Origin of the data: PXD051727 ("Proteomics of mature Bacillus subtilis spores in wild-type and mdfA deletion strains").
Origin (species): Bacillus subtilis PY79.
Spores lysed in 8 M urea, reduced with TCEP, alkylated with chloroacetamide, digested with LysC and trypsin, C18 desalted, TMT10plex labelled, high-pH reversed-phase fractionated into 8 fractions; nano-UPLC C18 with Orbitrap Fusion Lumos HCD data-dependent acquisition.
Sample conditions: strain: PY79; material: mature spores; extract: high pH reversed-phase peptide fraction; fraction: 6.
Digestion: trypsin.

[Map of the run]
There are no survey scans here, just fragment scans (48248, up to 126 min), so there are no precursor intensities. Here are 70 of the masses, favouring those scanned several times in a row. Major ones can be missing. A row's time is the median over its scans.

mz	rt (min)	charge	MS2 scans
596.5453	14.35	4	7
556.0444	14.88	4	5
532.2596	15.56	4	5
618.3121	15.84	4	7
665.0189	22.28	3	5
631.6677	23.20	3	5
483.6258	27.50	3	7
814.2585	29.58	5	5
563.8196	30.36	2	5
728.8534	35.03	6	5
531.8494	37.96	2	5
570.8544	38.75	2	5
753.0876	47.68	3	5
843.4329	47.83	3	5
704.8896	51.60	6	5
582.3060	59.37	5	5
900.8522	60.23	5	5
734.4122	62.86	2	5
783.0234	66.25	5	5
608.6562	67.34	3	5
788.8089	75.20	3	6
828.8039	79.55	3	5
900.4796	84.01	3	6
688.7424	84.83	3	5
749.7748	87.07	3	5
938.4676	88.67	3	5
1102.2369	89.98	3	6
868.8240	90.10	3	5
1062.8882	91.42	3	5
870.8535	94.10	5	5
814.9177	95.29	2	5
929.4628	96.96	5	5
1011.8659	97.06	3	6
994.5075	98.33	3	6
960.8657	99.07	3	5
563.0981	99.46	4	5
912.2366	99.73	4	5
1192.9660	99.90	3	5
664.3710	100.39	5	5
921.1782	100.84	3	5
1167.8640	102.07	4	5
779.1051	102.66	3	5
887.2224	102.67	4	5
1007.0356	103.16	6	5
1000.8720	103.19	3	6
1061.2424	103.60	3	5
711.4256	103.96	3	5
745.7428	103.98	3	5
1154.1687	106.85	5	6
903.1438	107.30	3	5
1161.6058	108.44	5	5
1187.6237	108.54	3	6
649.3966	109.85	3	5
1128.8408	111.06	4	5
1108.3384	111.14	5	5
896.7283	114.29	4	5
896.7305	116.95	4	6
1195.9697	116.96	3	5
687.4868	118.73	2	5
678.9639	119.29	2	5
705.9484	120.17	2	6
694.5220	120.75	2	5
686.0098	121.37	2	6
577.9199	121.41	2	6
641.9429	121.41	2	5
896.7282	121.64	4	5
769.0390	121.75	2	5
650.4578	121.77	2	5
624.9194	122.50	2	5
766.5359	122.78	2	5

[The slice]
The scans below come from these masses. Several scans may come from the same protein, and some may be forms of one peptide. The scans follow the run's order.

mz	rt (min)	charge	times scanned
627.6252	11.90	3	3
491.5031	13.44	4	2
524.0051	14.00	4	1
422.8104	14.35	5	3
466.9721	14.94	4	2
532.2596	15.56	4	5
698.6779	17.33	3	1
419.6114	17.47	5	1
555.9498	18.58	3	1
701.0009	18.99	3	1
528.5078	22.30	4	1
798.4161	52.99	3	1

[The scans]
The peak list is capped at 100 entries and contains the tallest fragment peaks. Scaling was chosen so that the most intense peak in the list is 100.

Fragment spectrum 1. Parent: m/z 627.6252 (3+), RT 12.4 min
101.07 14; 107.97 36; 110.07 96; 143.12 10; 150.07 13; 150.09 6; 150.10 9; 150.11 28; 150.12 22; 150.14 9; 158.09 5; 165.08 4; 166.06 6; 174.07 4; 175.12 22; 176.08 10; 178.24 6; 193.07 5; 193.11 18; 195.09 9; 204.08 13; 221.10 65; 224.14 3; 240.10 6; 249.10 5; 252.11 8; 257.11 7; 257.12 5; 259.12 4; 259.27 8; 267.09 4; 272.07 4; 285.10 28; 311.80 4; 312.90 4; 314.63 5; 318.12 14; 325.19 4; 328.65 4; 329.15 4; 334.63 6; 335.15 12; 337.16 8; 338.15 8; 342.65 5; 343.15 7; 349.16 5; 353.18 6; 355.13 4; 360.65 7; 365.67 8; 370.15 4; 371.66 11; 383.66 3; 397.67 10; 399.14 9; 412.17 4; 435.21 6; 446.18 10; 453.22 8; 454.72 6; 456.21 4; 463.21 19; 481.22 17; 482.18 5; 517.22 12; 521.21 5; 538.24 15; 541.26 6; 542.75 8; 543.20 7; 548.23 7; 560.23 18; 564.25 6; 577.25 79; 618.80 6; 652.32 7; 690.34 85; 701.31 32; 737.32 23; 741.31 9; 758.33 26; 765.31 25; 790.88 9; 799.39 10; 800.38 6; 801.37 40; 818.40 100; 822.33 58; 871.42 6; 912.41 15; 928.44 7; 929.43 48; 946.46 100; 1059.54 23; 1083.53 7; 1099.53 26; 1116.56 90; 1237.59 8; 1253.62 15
Putative peptide: M[Oxidation]HNTQHGLQQLNQC[Carbamidomethyl]R, firm, 98%
Protein: Uncharacterized protein YxeD (yxeD, P54943)
Assigned peaks:
mz,ion
175.12,y1
335.15,y2
463.21,y3
577.25,y4
690.34,y5
818.40,y6
946.46,y7
1059.54,y8
1116.56,y9
1253.62,y10
285.10,b2
399.14,b3
314.63,b5(2+)
765.31,b6
822.33,b7
158.09,y1-NH3
318.12,y2-NH3
446.18,y3-NH3
560.23,y4-NH3
801.37,y6-NH3
929.43,y7-NH3
1099.53,y9-NH3
618.80,y10-NH3(2+)
221.10,b2-CH4SO
267.09,b2-H2O
482.18,b4-H2O
564.25,b5-CH4SO
701.31,b6-CH4SO
758.33,b7-CH4SO
871.42,b8-CH4SO
257.11,a2
737.32,a6
195.09,internal-HG
252.11,internal-HN
257.12,internal-QQ
481.22,internal-HNTQ
101.07,imm(Q)
110.07,imm(H)

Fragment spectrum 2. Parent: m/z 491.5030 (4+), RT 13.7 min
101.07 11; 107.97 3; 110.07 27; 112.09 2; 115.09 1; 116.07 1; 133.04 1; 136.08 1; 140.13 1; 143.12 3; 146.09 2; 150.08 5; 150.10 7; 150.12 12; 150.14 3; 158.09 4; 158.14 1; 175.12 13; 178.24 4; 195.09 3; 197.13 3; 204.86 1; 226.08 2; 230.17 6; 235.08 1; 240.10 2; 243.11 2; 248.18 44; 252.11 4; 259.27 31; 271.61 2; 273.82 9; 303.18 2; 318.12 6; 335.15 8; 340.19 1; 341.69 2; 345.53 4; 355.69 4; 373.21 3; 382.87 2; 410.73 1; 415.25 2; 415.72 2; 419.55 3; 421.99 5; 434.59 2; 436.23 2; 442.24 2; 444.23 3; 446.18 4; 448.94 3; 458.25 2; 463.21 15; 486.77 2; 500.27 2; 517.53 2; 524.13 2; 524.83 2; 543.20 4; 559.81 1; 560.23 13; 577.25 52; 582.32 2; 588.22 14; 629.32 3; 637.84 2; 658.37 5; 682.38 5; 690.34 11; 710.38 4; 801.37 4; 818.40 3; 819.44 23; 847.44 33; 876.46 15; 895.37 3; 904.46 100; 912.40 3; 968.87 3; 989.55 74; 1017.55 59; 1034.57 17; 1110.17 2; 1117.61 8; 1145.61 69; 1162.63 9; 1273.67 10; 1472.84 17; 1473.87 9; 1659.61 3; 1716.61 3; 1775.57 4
Relative to scan 1, this peptide measures about 82.13 Da heavier. Recurring here: scan 1's y1, y2, y3, y4, y5 and y6. Moved by the same mass, divided by the ion's charge: that scan's b5(2+) to 355.69 (b4(2+) here), b6 to 847.44 (b5 here), b7 to 904.46 (b6 here).
Putative peptide: [TMT6plex]-HNTQHGLQQLNQC[Carbamidomethyl]R, firm, 99%
Protein: Uncharacterized protein YxeD (yxeD, P54943)
Assigned peaks:
mz,ion
175.12,y1
335.15,y2
463.21,y3
577.25,y4
690.34,y5
818.40,y6
582.32,b3
710.38,b4
355.69,b4(2+)
847.44,b5
904.46,b6
1017.55,b7
1145.61,b8
1273.67,b9
158.09,y1-NH3
318.12,y2-NH3
446.18,y3-NH3
560.23,y4-NH3
801.37,y6-NH3
500.27,b7-H2O(2+)
682.38,a4
819.44,a5
876.46,a6
989.55,a7
1117.61,a8
195.09,internal-HG
243.11,internal-NQ
436.23,internal-QHGL
101.07,imm(Q)
110.07,imm(H)
112.09,imm(R-NH3)
133.04,imm(C(cam))
230.17,cleaved tag

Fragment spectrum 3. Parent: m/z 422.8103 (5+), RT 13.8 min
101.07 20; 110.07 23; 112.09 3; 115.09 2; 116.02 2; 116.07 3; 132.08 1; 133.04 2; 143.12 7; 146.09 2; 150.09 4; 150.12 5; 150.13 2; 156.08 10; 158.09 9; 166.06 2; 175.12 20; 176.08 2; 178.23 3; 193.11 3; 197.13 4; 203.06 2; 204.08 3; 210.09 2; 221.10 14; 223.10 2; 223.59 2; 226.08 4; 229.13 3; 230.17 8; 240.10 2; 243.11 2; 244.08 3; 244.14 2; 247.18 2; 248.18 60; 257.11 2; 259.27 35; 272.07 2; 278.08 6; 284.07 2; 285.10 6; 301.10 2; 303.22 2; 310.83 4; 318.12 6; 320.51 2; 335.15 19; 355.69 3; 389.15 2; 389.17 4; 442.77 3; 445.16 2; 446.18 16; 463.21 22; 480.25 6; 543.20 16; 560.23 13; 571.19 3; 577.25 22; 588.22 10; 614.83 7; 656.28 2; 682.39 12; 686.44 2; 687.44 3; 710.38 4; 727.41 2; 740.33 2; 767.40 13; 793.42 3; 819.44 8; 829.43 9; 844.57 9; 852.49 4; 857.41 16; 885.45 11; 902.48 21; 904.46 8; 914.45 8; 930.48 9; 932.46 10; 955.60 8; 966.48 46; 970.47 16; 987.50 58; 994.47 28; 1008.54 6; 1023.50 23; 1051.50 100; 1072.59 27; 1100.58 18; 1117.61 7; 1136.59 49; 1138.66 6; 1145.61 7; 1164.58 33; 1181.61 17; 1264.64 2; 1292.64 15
Against scan 1, the neutral mass is about 229.16 Da heavier. The peaks in common include that scan's y1, y2, y3 and y4. Moved by the same mass: scan 1's b6 to 994.47, b7 to 1051.50.
Putative peptide: [TMT6plex]-M[Oxidation]HNTQHGLQQLNQC[Carbamidomethyl]R, firm, 99%
Protein: Uncharacterized protein YxeD (yxeD, P54943)
Assigned peaks:
mz,ion
175.12,y1
335.15,y2
463.21,y3
577.25,y4
857.41,b5
994.47,b6
1051.50,b7
1164.58,b8
1292.64,b9
767.40,b11(2+)
158.09,y1-NH3
318.12,y2-NH3
446.18,y3-NH3
223.59,y3-NH3(2+)
560.23,y4-NH3
793.42,b5-CH4SO
930.48,b6-CH4SO
987.50,b7-CH4SO
1100.58,b8-CH4SO
829.43,a5
966.48,a6
1023.50,a7
1136.59,a8
1264.64,a9
101.07,imm(Q)
110.07,imm(H)
112.09,imm(R-NH3)
133.04,imm(C(cam))
230.17,cleaved tag

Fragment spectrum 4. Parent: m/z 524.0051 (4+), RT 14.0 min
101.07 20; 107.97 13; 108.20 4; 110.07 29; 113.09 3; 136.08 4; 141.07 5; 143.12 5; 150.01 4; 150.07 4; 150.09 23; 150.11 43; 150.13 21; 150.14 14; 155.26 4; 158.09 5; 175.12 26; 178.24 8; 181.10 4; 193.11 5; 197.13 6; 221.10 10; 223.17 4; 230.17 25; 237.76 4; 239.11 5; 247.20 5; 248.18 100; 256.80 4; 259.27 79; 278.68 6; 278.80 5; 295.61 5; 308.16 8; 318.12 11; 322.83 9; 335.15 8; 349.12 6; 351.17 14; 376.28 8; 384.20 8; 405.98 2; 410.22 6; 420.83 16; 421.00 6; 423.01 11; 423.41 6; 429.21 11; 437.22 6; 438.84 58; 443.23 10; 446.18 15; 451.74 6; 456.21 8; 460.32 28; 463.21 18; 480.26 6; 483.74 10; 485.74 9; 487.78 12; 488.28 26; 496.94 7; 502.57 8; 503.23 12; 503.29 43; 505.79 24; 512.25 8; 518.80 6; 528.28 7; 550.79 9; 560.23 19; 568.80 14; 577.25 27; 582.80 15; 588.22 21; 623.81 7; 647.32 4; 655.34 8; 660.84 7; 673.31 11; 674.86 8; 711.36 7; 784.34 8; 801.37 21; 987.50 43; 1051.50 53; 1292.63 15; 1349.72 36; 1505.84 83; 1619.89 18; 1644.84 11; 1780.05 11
Putative peptide: [TMT6plex]-M[Oxidation]HNTQHGLQQ[Ammonia-loss]LNQC[Carbamidomethyl]R, tentative, 45%; or [TMT6plex]-M[Oxidation]HNTQHGLQQLN[Ammonia-loss]QC[Carbamidomethyl]R, speculative, 20%
Positional isomers that this scan does not fully resolve.
Protein: Uncharacterized protein YxeD (yxeD, P54943), if the peptide is right
Assigned peaks (top candidate):
mz,ion
175.12,y1
335.15,y2
463.21,y3
577.25,y4
801.37,y6
429.21,b5(2+)
1051.50,b7
351.17,b7(3+)
582.80,b8(2+)
1292.63,b9
158.09,y1-NH3
318.12,y2-NH3
446.18,y3-NH3
560.23,y4-NH3
673.31,y5-NH3
784.34,y6-NH3
987.50,b7-CH4SO
101.07,imm(Q)
110.07,imm(H)
230.17,cleaved tag

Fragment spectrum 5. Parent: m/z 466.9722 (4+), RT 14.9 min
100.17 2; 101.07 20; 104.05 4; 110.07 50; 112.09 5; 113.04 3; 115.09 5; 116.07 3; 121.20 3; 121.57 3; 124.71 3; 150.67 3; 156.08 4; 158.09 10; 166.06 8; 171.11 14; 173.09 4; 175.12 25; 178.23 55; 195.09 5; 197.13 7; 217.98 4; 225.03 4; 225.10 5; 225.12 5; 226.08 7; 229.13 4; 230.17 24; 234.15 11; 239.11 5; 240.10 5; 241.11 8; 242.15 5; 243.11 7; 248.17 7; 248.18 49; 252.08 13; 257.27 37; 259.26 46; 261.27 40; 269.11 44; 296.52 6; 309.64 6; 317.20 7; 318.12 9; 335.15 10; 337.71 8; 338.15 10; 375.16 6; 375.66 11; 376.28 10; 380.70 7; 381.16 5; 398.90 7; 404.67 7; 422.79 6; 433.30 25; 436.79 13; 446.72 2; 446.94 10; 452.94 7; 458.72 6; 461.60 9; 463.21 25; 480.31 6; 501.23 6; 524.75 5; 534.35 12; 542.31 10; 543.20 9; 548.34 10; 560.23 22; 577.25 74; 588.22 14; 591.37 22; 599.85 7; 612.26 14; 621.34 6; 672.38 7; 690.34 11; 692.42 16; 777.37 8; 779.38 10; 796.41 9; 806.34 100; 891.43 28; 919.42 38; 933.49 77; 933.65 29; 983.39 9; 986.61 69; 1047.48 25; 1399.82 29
Against scan 1, this peptide measures about 15.99 Da lighter. The peaks in common include scan 1's y1, y2, y3, y4 and y5. Moved by the same mass: scan 1's b2 to 269.11, b7 to 806.34.
Putative peptide: MHNTQHGLQQLNQC[Carbamidomethyl]R, firm, 99%
Protein: Uncharacterized protein YxeD (yxeD, P54943)
Assigned peaks:
mz,ion
175.12,y1
335.15,y2
463.21,y3
577.25,y4
690.34,y5
269.11,b2
612.26,b5
375.16,b6(2+)
806.34,b7
919.42,b8
1047.48,b9
158.09,y1-NH3
318.12,y2-NH3
560.23,y4-NH3
241.11,a2
891.43,a8
101.07,imm(Q)
104.05,imm(M)
110.07,imm(H)
112.09,imm(R-NH3)

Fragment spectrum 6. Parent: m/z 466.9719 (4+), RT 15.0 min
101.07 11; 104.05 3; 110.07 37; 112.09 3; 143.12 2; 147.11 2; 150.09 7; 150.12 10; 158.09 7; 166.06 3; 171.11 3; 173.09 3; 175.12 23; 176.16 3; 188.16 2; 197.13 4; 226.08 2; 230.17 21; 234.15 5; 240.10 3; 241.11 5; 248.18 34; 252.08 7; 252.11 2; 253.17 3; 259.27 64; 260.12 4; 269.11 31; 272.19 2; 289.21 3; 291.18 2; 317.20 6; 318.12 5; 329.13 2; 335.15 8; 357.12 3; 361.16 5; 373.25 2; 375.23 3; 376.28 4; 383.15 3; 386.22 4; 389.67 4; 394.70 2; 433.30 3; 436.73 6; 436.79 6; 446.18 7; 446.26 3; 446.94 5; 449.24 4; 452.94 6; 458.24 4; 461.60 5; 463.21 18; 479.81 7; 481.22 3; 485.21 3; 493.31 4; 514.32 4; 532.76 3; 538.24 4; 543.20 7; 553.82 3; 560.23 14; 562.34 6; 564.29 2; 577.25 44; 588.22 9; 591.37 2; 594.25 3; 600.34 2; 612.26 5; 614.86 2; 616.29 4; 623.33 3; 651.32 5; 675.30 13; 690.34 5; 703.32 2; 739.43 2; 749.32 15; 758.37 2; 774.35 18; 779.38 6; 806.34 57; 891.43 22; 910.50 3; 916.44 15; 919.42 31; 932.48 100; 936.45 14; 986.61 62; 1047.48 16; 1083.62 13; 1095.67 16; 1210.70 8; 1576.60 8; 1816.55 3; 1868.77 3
The same precursor as scan 5 and at about the same time. The peaks in common include scan 5's b7, b8, b9, y1, y2, y3, y4 and y5.
Putative peptide: MHNTQHGLQQLNQC[Carbamidomethyl]R, firm, 99%
Protein: Uncharacterized protein YxeD (yxeD, P54943)
Assigned peaks:
mz,ion
175.12,y1
335.15,y2
463.21,y3
577.25,y4
690.34,y5
269.11,b2
383.15,b3
612.26,b5
749.32,b6
806.34,b7
919.42,b8
1047.48,b9
158.09,y1-NH3
318.12,y2-NH3
446.18,y3-NH3
560.23,y4-NH3
594.25,b5-H2O
241.11,a2
891.43,a8
481.22,internal-HNTQ
101.07,imm(Q)
104.05,imm(M)
110.07,imm(H)
112.09,imm(R-NH3)

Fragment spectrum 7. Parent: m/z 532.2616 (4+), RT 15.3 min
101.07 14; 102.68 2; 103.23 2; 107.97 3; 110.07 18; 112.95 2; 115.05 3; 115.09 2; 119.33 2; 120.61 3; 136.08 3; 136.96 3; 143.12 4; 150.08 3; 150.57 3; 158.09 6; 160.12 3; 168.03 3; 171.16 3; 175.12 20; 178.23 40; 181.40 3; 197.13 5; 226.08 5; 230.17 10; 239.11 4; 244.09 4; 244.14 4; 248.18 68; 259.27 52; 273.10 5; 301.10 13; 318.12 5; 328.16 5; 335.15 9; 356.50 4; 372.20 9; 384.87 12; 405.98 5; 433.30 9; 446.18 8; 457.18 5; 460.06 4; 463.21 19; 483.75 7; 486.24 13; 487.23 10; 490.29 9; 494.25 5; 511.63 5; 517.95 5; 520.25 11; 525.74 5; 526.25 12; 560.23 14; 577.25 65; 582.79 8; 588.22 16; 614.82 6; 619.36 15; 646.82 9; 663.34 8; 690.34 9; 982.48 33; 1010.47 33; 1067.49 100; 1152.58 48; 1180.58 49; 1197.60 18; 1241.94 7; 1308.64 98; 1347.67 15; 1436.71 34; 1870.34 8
Putative peptide: [TMT6plex]-M[Oxidation]H[Oxidation]NTQHGLQQLNQC[Carbamidomethyl]R, speculative, 30%; or [TMT6plex]-M[Oxidation]HNTQH[Oxidation]GLQQLNQC[Carbamidomethyl]R, speculative, 30%
Positional isomers that this scan does not fully resolve.
Protein: Uncharacterized protein YxeD (yxeD, P54943), if the peptide is right
Assigned peaks (top candidate):
mz,ion
175.12,y1
335.15,y2
463.21,y3
577.25,y4
690.34,y5
1010.47,b6
1067.49,b7
356.50,b7(3+)
1180.58,b8
1308.64,b9
1436.71,b10
158.09,y1-NH3
318.12,y2-NH3
446.18,y3-NH3
560.23,y4-NH3
525.74,b7-NH3(2+)
982.48,a6
1152.58,a8
101.07,imm(Q)
110.07,imm(H)
230.17,cleaved tag

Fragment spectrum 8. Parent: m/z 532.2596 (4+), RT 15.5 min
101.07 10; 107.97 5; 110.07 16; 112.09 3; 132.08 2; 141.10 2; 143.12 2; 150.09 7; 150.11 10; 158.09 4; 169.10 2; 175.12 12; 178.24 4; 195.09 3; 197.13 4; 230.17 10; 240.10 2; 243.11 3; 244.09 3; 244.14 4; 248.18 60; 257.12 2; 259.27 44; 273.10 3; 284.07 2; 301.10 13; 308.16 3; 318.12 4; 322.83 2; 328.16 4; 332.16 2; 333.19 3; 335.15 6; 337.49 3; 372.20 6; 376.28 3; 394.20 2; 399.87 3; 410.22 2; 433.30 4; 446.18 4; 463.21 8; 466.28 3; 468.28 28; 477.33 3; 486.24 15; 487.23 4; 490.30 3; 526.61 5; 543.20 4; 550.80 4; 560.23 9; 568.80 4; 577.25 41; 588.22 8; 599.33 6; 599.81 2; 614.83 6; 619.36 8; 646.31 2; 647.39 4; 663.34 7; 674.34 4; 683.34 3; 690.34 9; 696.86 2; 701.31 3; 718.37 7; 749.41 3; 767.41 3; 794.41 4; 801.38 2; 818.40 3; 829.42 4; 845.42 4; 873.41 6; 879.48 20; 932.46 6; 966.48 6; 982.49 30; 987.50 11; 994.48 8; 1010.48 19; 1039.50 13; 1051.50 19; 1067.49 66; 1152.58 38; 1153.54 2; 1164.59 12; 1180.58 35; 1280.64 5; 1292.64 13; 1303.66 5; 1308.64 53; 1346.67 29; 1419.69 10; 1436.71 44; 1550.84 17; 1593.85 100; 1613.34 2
Compared with scan 5, the neutral mass is about 261.15 Da heavier. Shared peaks include that scan's y1, y2, y3, y4 and y5. Shifted by that mass: scan 5's b5 to 873.41, b7 to 1067.49, b8 to 1180.58, b9 to 1308.64.
Putative peptide: [TMT6plex]-M[Dioxidation]HNTQHGLQQLNQC[Carbamidomethyl]R, good, 85%
Protein: Uncharacterized protein YxeD (yxeD, P54943)
Assigned peaks:
mz,ion
175.12,y1
335.15,y2
463.21,y3
577.25,y4
690.34,y5
818.40,y6
873.41,b5
1010.48,b6
337.49,b6(3+)
1067.49,b7
1180.58,b8
394.20,b8(3+)
1308.64,b9
158.09,y1-NH3
318.12,y2-NH3
446.18,y3-NH3
560.23,y4-NH3
646.31,b9-NH3(2+)
845.42,a5
1039.50,a7
1152.58,a8
1280.64,a9
101.07,imm(Q)
110.07,imm(H)
112.09,imm(R-NH3)
230.17,cleaved tag

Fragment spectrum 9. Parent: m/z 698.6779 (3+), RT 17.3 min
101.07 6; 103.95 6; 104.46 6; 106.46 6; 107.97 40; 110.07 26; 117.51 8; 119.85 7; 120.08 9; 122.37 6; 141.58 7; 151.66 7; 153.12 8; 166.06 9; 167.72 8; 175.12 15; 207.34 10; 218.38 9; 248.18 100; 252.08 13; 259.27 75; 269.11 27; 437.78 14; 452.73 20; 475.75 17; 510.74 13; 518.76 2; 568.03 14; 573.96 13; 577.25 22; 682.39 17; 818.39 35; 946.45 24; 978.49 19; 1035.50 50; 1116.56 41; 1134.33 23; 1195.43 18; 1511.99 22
Against scan 5, the neutral mass is about 229.15 Da heavier. Recurring here: scan 5's y1 and y4. Moved by the same mass: that scan's b7 to 1035.50.
Putative peptide: [TMT6plex]-MHNTQHGLQQLNQC[Carbamidomethyl]R, good, 90%
Protein: Uncharacterized protein YxeD (yxeD, P54943)
Assigned peaks:
mz,ion
175.12,y1
577.25,y4
818.39,y6
946.45,y7
1116.56,y9
978.49,b6
1035.50,b7
101.07,imm(Q)
110.07,imm(H)

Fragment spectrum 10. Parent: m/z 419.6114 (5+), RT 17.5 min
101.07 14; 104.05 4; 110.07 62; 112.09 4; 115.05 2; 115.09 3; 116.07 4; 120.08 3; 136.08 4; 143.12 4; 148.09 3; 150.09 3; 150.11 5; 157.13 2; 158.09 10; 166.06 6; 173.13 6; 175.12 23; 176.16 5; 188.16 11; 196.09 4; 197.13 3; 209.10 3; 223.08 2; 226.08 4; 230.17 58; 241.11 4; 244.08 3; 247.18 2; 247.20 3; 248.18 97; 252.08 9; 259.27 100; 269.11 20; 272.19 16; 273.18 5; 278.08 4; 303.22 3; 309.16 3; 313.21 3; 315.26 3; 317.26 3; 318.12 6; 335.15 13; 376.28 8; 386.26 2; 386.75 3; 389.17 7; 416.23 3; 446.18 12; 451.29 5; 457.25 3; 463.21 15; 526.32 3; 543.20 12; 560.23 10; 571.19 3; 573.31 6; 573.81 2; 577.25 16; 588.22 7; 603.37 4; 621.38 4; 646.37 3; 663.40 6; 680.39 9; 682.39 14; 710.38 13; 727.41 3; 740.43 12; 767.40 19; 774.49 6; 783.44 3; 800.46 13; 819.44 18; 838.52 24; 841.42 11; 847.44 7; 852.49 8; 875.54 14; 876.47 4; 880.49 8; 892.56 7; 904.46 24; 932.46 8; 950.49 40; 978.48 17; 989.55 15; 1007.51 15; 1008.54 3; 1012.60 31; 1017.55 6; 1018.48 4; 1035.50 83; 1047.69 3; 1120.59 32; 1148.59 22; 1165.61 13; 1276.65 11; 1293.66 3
Same neutral mass as scan 9, in a different charge state and at about the same time. Shared peaks include that scan's b6, b7, y1 and y4.
Putative peptide: [TMT6plex]-MHNTQHGLQQLNQC[Carbamidomethyl]R, firm, 99%
Protein: Uncharacterized protein YxeD (yxeD, P54943)
Assigned peaks:
mz,ion
175.12,y1
335.15,y2
463.21,y3
577.25,y4
841.42,b5
978.48,b6
1035.50,b7
1148.59,b8
1276.65,b9
158.09,y1-NH3
318.12,y2-NH3
446.18,y3-NH3
560.23,y4-NH3
1018.48,b7-NH3
950.49,a6
1007.51,a7
1120.59,a8
101.07,imm(Q)
104.05,imm(M)
110.07,imm(H)
112.09,imm(R-NH3)
230.17,cleaved tag

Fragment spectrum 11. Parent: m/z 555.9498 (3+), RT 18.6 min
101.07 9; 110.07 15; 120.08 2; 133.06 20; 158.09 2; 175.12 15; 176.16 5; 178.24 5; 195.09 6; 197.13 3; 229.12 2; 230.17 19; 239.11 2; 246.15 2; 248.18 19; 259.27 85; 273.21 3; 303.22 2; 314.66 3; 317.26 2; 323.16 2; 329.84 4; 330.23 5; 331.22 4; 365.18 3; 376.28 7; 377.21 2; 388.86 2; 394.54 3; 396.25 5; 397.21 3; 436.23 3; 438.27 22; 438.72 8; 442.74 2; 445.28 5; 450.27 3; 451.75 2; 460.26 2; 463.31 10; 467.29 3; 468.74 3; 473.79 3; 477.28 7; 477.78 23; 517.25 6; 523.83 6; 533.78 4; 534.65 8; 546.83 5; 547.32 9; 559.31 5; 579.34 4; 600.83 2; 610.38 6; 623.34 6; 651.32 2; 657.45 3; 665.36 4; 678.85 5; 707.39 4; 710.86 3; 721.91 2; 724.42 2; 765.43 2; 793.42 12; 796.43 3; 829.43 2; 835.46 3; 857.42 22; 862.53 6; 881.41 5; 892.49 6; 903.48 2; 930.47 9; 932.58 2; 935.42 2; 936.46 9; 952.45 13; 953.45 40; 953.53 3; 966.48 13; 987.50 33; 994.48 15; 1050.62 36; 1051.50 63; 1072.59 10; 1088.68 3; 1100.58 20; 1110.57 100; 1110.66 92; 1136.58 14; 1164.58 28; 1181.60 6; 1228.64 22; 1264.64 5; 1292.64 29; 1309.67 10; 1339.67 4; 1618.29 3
Against scan 3, this peptide measures about 444.19 Da lighter. The peaks in common include that scan's b5, b6, b7, b8 and b9. Shifted by that mass: that scan's y4 to 133.06 (y1 here).
Putative peptide: [TMT6plex]-M[Oxidation]HNTQHGLQQLN, firm, 99%
Protein: Uncharacterized protein YxeD (yxeD, P54943)
Assigned peaks:
mz,ion
133.06,y1
246.15,y2
377.21,b1
314.66,b3(2+)
365.18,b4(2+)
857.42,b5
994.48,b6
1051.50,b7
1164.58,b8
1292.64,b9
710.86,b10(2+)
229.12,y2-NH3
450.27,b2-CH4SO
665.36,b4-CH4SO
793.42,b5-CH4SO
930.47,b6-CH4SO
987.50,b7-CH4SO
517.25,b7-H2O(2+)
1100.58,b8-CH4SO
1228.64,b9-CH4SO
829.43,a5
966.48,a6
1136.58,a8
1264.64,a9
101.07,imm(Q)
110.07,imm(H)
230.17,cleaved tag

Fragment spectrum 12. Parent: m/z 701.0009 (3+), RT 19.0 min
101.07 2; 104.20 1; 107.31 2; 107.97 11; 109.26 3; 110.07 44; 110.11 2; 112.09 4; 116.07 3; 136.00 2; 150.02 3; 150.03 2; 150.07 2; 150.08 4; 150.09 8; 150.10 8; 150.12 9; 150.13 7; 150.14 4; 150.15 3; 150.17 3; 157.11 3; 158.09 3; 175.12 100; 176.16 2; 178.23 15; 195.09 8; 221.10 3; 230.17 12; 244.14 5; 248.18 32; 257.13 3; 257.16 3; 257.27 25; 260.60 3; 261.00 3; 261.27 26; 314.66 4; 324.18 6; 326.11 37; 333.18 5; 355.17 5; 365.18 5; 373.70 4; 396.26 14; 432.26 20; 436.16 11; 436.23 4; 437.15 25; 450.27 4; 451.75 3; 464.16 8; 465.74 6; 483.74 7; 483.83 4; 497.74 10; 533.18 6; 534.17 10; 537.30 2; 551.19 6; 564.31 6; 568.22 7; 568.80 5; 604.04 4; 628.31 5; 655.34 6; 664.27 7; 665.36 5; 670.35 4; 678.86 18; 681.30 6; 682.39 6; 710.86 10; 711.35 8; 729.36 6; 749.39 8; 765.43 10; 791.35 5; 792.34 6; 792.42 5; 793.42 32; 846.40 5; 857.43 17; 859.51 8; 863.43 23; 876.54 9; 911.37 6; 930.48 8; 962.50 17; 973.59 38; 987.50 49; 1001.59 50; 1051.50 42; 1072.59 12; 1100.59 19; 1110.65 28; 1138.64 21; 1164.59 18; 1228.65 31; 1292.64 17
Against scan 3, the neutral mass is about 9.03 Da lighter. The peaks in common include scan 3's b5, b7, b8, b9 and y1. Moved by the same mass: that scan's y2 to 326.11, y4 to 568.22.
Putative peptide: [TMT6plex]-M[Oxidation]HNTQHGLQQLNQC[Trioxidation]R, good, 90%
Protein: Uncharacterized protein YxeD (yxeD, P54943)
Assigned peaks:
mz,ion
175.12,y1
326.11,y2
568.22,y4
681.30,y5
628.31,b3
314.66,b3(2+)
729.36,b4
365.18,b4(2+)
857.43,b5
497.74,b6(2+)
1051.50,b7
1164.59,b8
1292.64,b9
710.86,b10(2+)
157.11,y1-H2O
158.09,y1-NH3
436.16,y3-H2O
437.15,y3-NH3
551.19,y4-NH3
664.27,y5-NH3
792.34,y6-NH3
450.27,b2-CH4SO
564.31,b3-CH4SO
665.36,b4-CH4SO
711.35,b4-H2O
793.42,b5-CH4SO
930.48,b6-CH4SO
987.50,b7-CH4SO
1100.59,b8-CH4SO
1228.65,b9-CH4SO
436.23,internal-QHGL
101.07,imm(Q)
110.07,imm(H)
112.09,imm(R-NH3)
230.17,cleaved tag

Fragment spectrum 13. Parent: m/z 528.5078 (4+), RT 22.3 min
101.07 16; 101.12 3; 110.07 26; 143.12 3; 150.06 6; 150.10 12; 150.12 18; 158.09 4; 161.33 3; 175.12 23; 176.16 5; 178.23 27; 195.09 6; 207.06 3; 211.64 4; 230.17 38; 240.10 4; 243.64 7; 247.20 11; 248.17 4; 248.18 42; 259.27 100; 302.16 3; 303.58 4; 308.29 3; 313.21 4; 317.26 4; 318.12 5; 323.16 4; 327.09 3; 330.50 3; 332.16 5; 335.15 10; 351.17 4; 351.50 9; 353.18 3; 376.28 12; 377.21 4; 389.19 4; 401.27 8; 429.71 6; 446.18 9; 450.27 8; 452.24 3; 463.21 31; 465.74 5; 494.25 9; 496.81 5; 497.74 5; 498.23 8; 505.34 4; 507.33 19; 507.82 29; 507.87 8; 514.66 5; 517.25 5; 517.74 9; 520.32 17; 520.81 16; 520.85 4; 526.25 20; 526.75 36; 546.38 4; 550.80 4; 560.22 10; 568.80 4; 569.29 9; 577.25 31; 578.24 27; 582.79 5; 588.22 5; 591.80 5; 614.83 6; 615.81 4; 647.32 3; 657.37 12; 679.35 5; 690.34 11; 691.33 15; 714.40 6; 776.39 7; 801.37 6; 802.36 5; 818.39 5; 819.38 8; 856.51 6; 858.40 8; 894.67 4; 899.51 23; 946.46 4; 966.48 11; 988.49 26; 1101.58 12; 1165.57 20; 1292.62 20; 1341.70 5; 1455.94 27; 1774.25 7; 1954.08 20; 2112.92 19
Relative to scan 3, this peptide measures about 0.99 Da heavier. Recurring here: that scan's y1, y2, y3 and y4. Moved by the same mass: scan 3's b5 to 858.40, b8 to 1165.57.
Putative peptide: [TMT6plex]-M[Oxidation]HN[Deamidated]TQHGLQQLNQC[Carbamidomethyl]R, fair, 75%; or [TMT6plex]-M[Oxidation]HNTQ[Deamidated]HGLQQLNQC[Carbamidomethyl]R, speculative, 20%
Positional isomers that this scan does not fully resolve.
Protein: Uncharacterized protein YxeD (yxeD, P54943)
Assigned peaks (top candidate):
mz,ion
175.12,y1
335.15,y2
463.21,y3
577.25,y4
690.34,y5
818.39,y6
946.46,y7
377.21,b1
858.40,b5
429.71,b5(2+)
498.23,b6(2+)
526.75,b7(2+)
351.50,b7(3+)
1165.57,b8
389.19,b8(3+)
647.32,b9(2+)
158.09,y1-NH3
318.12,y2-NH3
446.18,y3-NH3
560.22,y4-NH3
801.37,y6-NH3
450.27,b2-CH4SO
988.49,b7-CH4SO
517.74,b7-H2O(2+)
101.07,imm(Q)
110.07,imm(H)
230.17,cleaved tag

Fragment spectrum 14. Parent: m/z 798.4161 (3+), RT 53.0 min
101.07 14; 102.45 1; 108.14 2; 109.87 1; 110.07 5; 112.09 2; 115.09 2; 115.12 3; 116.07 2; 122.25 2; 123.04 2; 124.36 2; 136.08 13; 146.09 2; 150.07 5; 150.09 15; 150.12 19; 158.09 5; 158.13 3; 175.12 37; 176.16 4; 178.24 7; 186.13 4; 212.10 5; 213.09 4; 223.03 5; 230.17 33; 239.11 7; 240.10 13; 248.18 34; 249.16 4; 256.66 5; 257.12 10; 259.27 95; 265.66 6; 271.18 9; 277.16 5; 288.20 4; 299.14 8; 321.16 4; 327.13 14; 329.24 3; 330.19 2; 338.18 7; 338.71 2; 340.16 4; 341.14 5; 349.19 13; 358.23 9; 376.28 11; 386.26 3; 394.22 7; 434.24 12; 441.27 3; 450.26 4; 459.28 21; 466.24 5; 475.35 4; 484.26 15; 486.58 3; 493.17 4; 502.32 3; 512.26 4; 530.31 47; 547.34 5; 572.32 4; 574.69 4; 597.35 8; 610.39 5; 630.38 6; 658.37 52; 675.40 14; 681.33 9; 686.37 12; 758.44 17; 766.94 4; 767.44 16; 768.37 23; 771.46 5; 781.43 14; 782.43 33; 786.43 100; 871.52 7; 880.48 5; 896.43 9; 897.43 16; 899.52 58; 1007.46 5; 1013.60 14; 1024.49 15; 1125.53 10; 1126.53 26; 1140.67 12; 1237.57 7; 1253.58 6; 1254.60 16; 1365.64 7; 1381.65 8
Putative peptide: [TMT6plex]-QTAQQLIQQTQQSSQQYR, firm, 99%
Protein: Uncharacterized protein YxeD (yxeD, P54943)
Assigned peaks:
mz,ion
175.12,y1
338.18,y2
466.24,y3
681.33,y5
768.37,y6
896.43,y7
1024.49,y8
1125.53,y9
1253.58,y10
1381.65,y11
358.23,b1
459.28,b2
530.31,b3
658.37,b4
786.43,b5
899.52,b6
158.09,y1-NH3
321.16,y2-NH3
1007.46,y8-NH3
441.27,b2-H2O
502.32,a3
630.38,a4
758.44,a5
871.52,a6
101.07,imm(Q)
112.09,imm(R-NH3)
136.08,imm(Y)
230.17,cleaved tag

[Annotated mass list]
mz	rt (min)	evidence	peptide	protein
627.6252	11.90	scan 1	M[Oxidation]HNTQHGLQQLNQC[Carbamidomethyl]R	yxeD
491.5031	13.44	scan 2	[TMT6plex]-HNTQHGLQQLNQC[Carbamidomethyl]R	yxeD
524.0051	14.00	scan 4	[TMT6plex]-M[Oxidation]HNTQHGLQQ[Ammonia-loss]LNQC[Carbamidomethyl]R (only a guess)	yxeD, if the peptide is right
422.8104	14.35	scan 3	[TMT6plex]-M[Oxidation]HNTQHGLQQLNQC[Carbamidomethyl]R	yxeD
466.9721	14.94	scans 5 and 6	MHNTQHGLQQLNQC[Carbamidomethyl]R	yxeD
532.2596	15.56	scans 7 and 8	[TMT6plex]-M[Dioxidation]HNTQHGLQQLNQC[Carbamidomethyl]R	yxeD
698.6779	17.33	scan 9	[TMT6plex]-MHNTQHGLQQLNQC[Carbamidomethyl]R	yxeD
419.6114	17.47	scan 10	[TMT6plex]-MHNTQHGLQQLNQC[Carbamidomethyl]R	yxeD
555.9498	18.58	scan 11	[TMT6plex]-M[Oxidation]HNTQHGLQQLN	yxeD
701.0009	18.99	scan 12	[TMT6plex]-M[Oxidation]HNTQHGLQQLNQC[Trioxidation]R	yxeD
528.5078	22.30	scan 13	[TMT6plex]-M[Oxidation]HN[Deamidated]TQHGLQQLNQC[Carbamidomethyl]R (site uncertain)	yxeD
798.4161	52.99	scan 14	[TMT6plex]-QTAQQLIQQTQQSSQQYR	yxeD

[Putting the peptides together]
- Scans 1, 2, 3, 5, 6, 8, 9, 10, 11, 12, 13 and 14: 4 peptides of Uncharacterized protein YxeD (yxeD, P54943). These scans cover residues 1-33 of its 117 residues. Scans 4 and 7 may belong here too.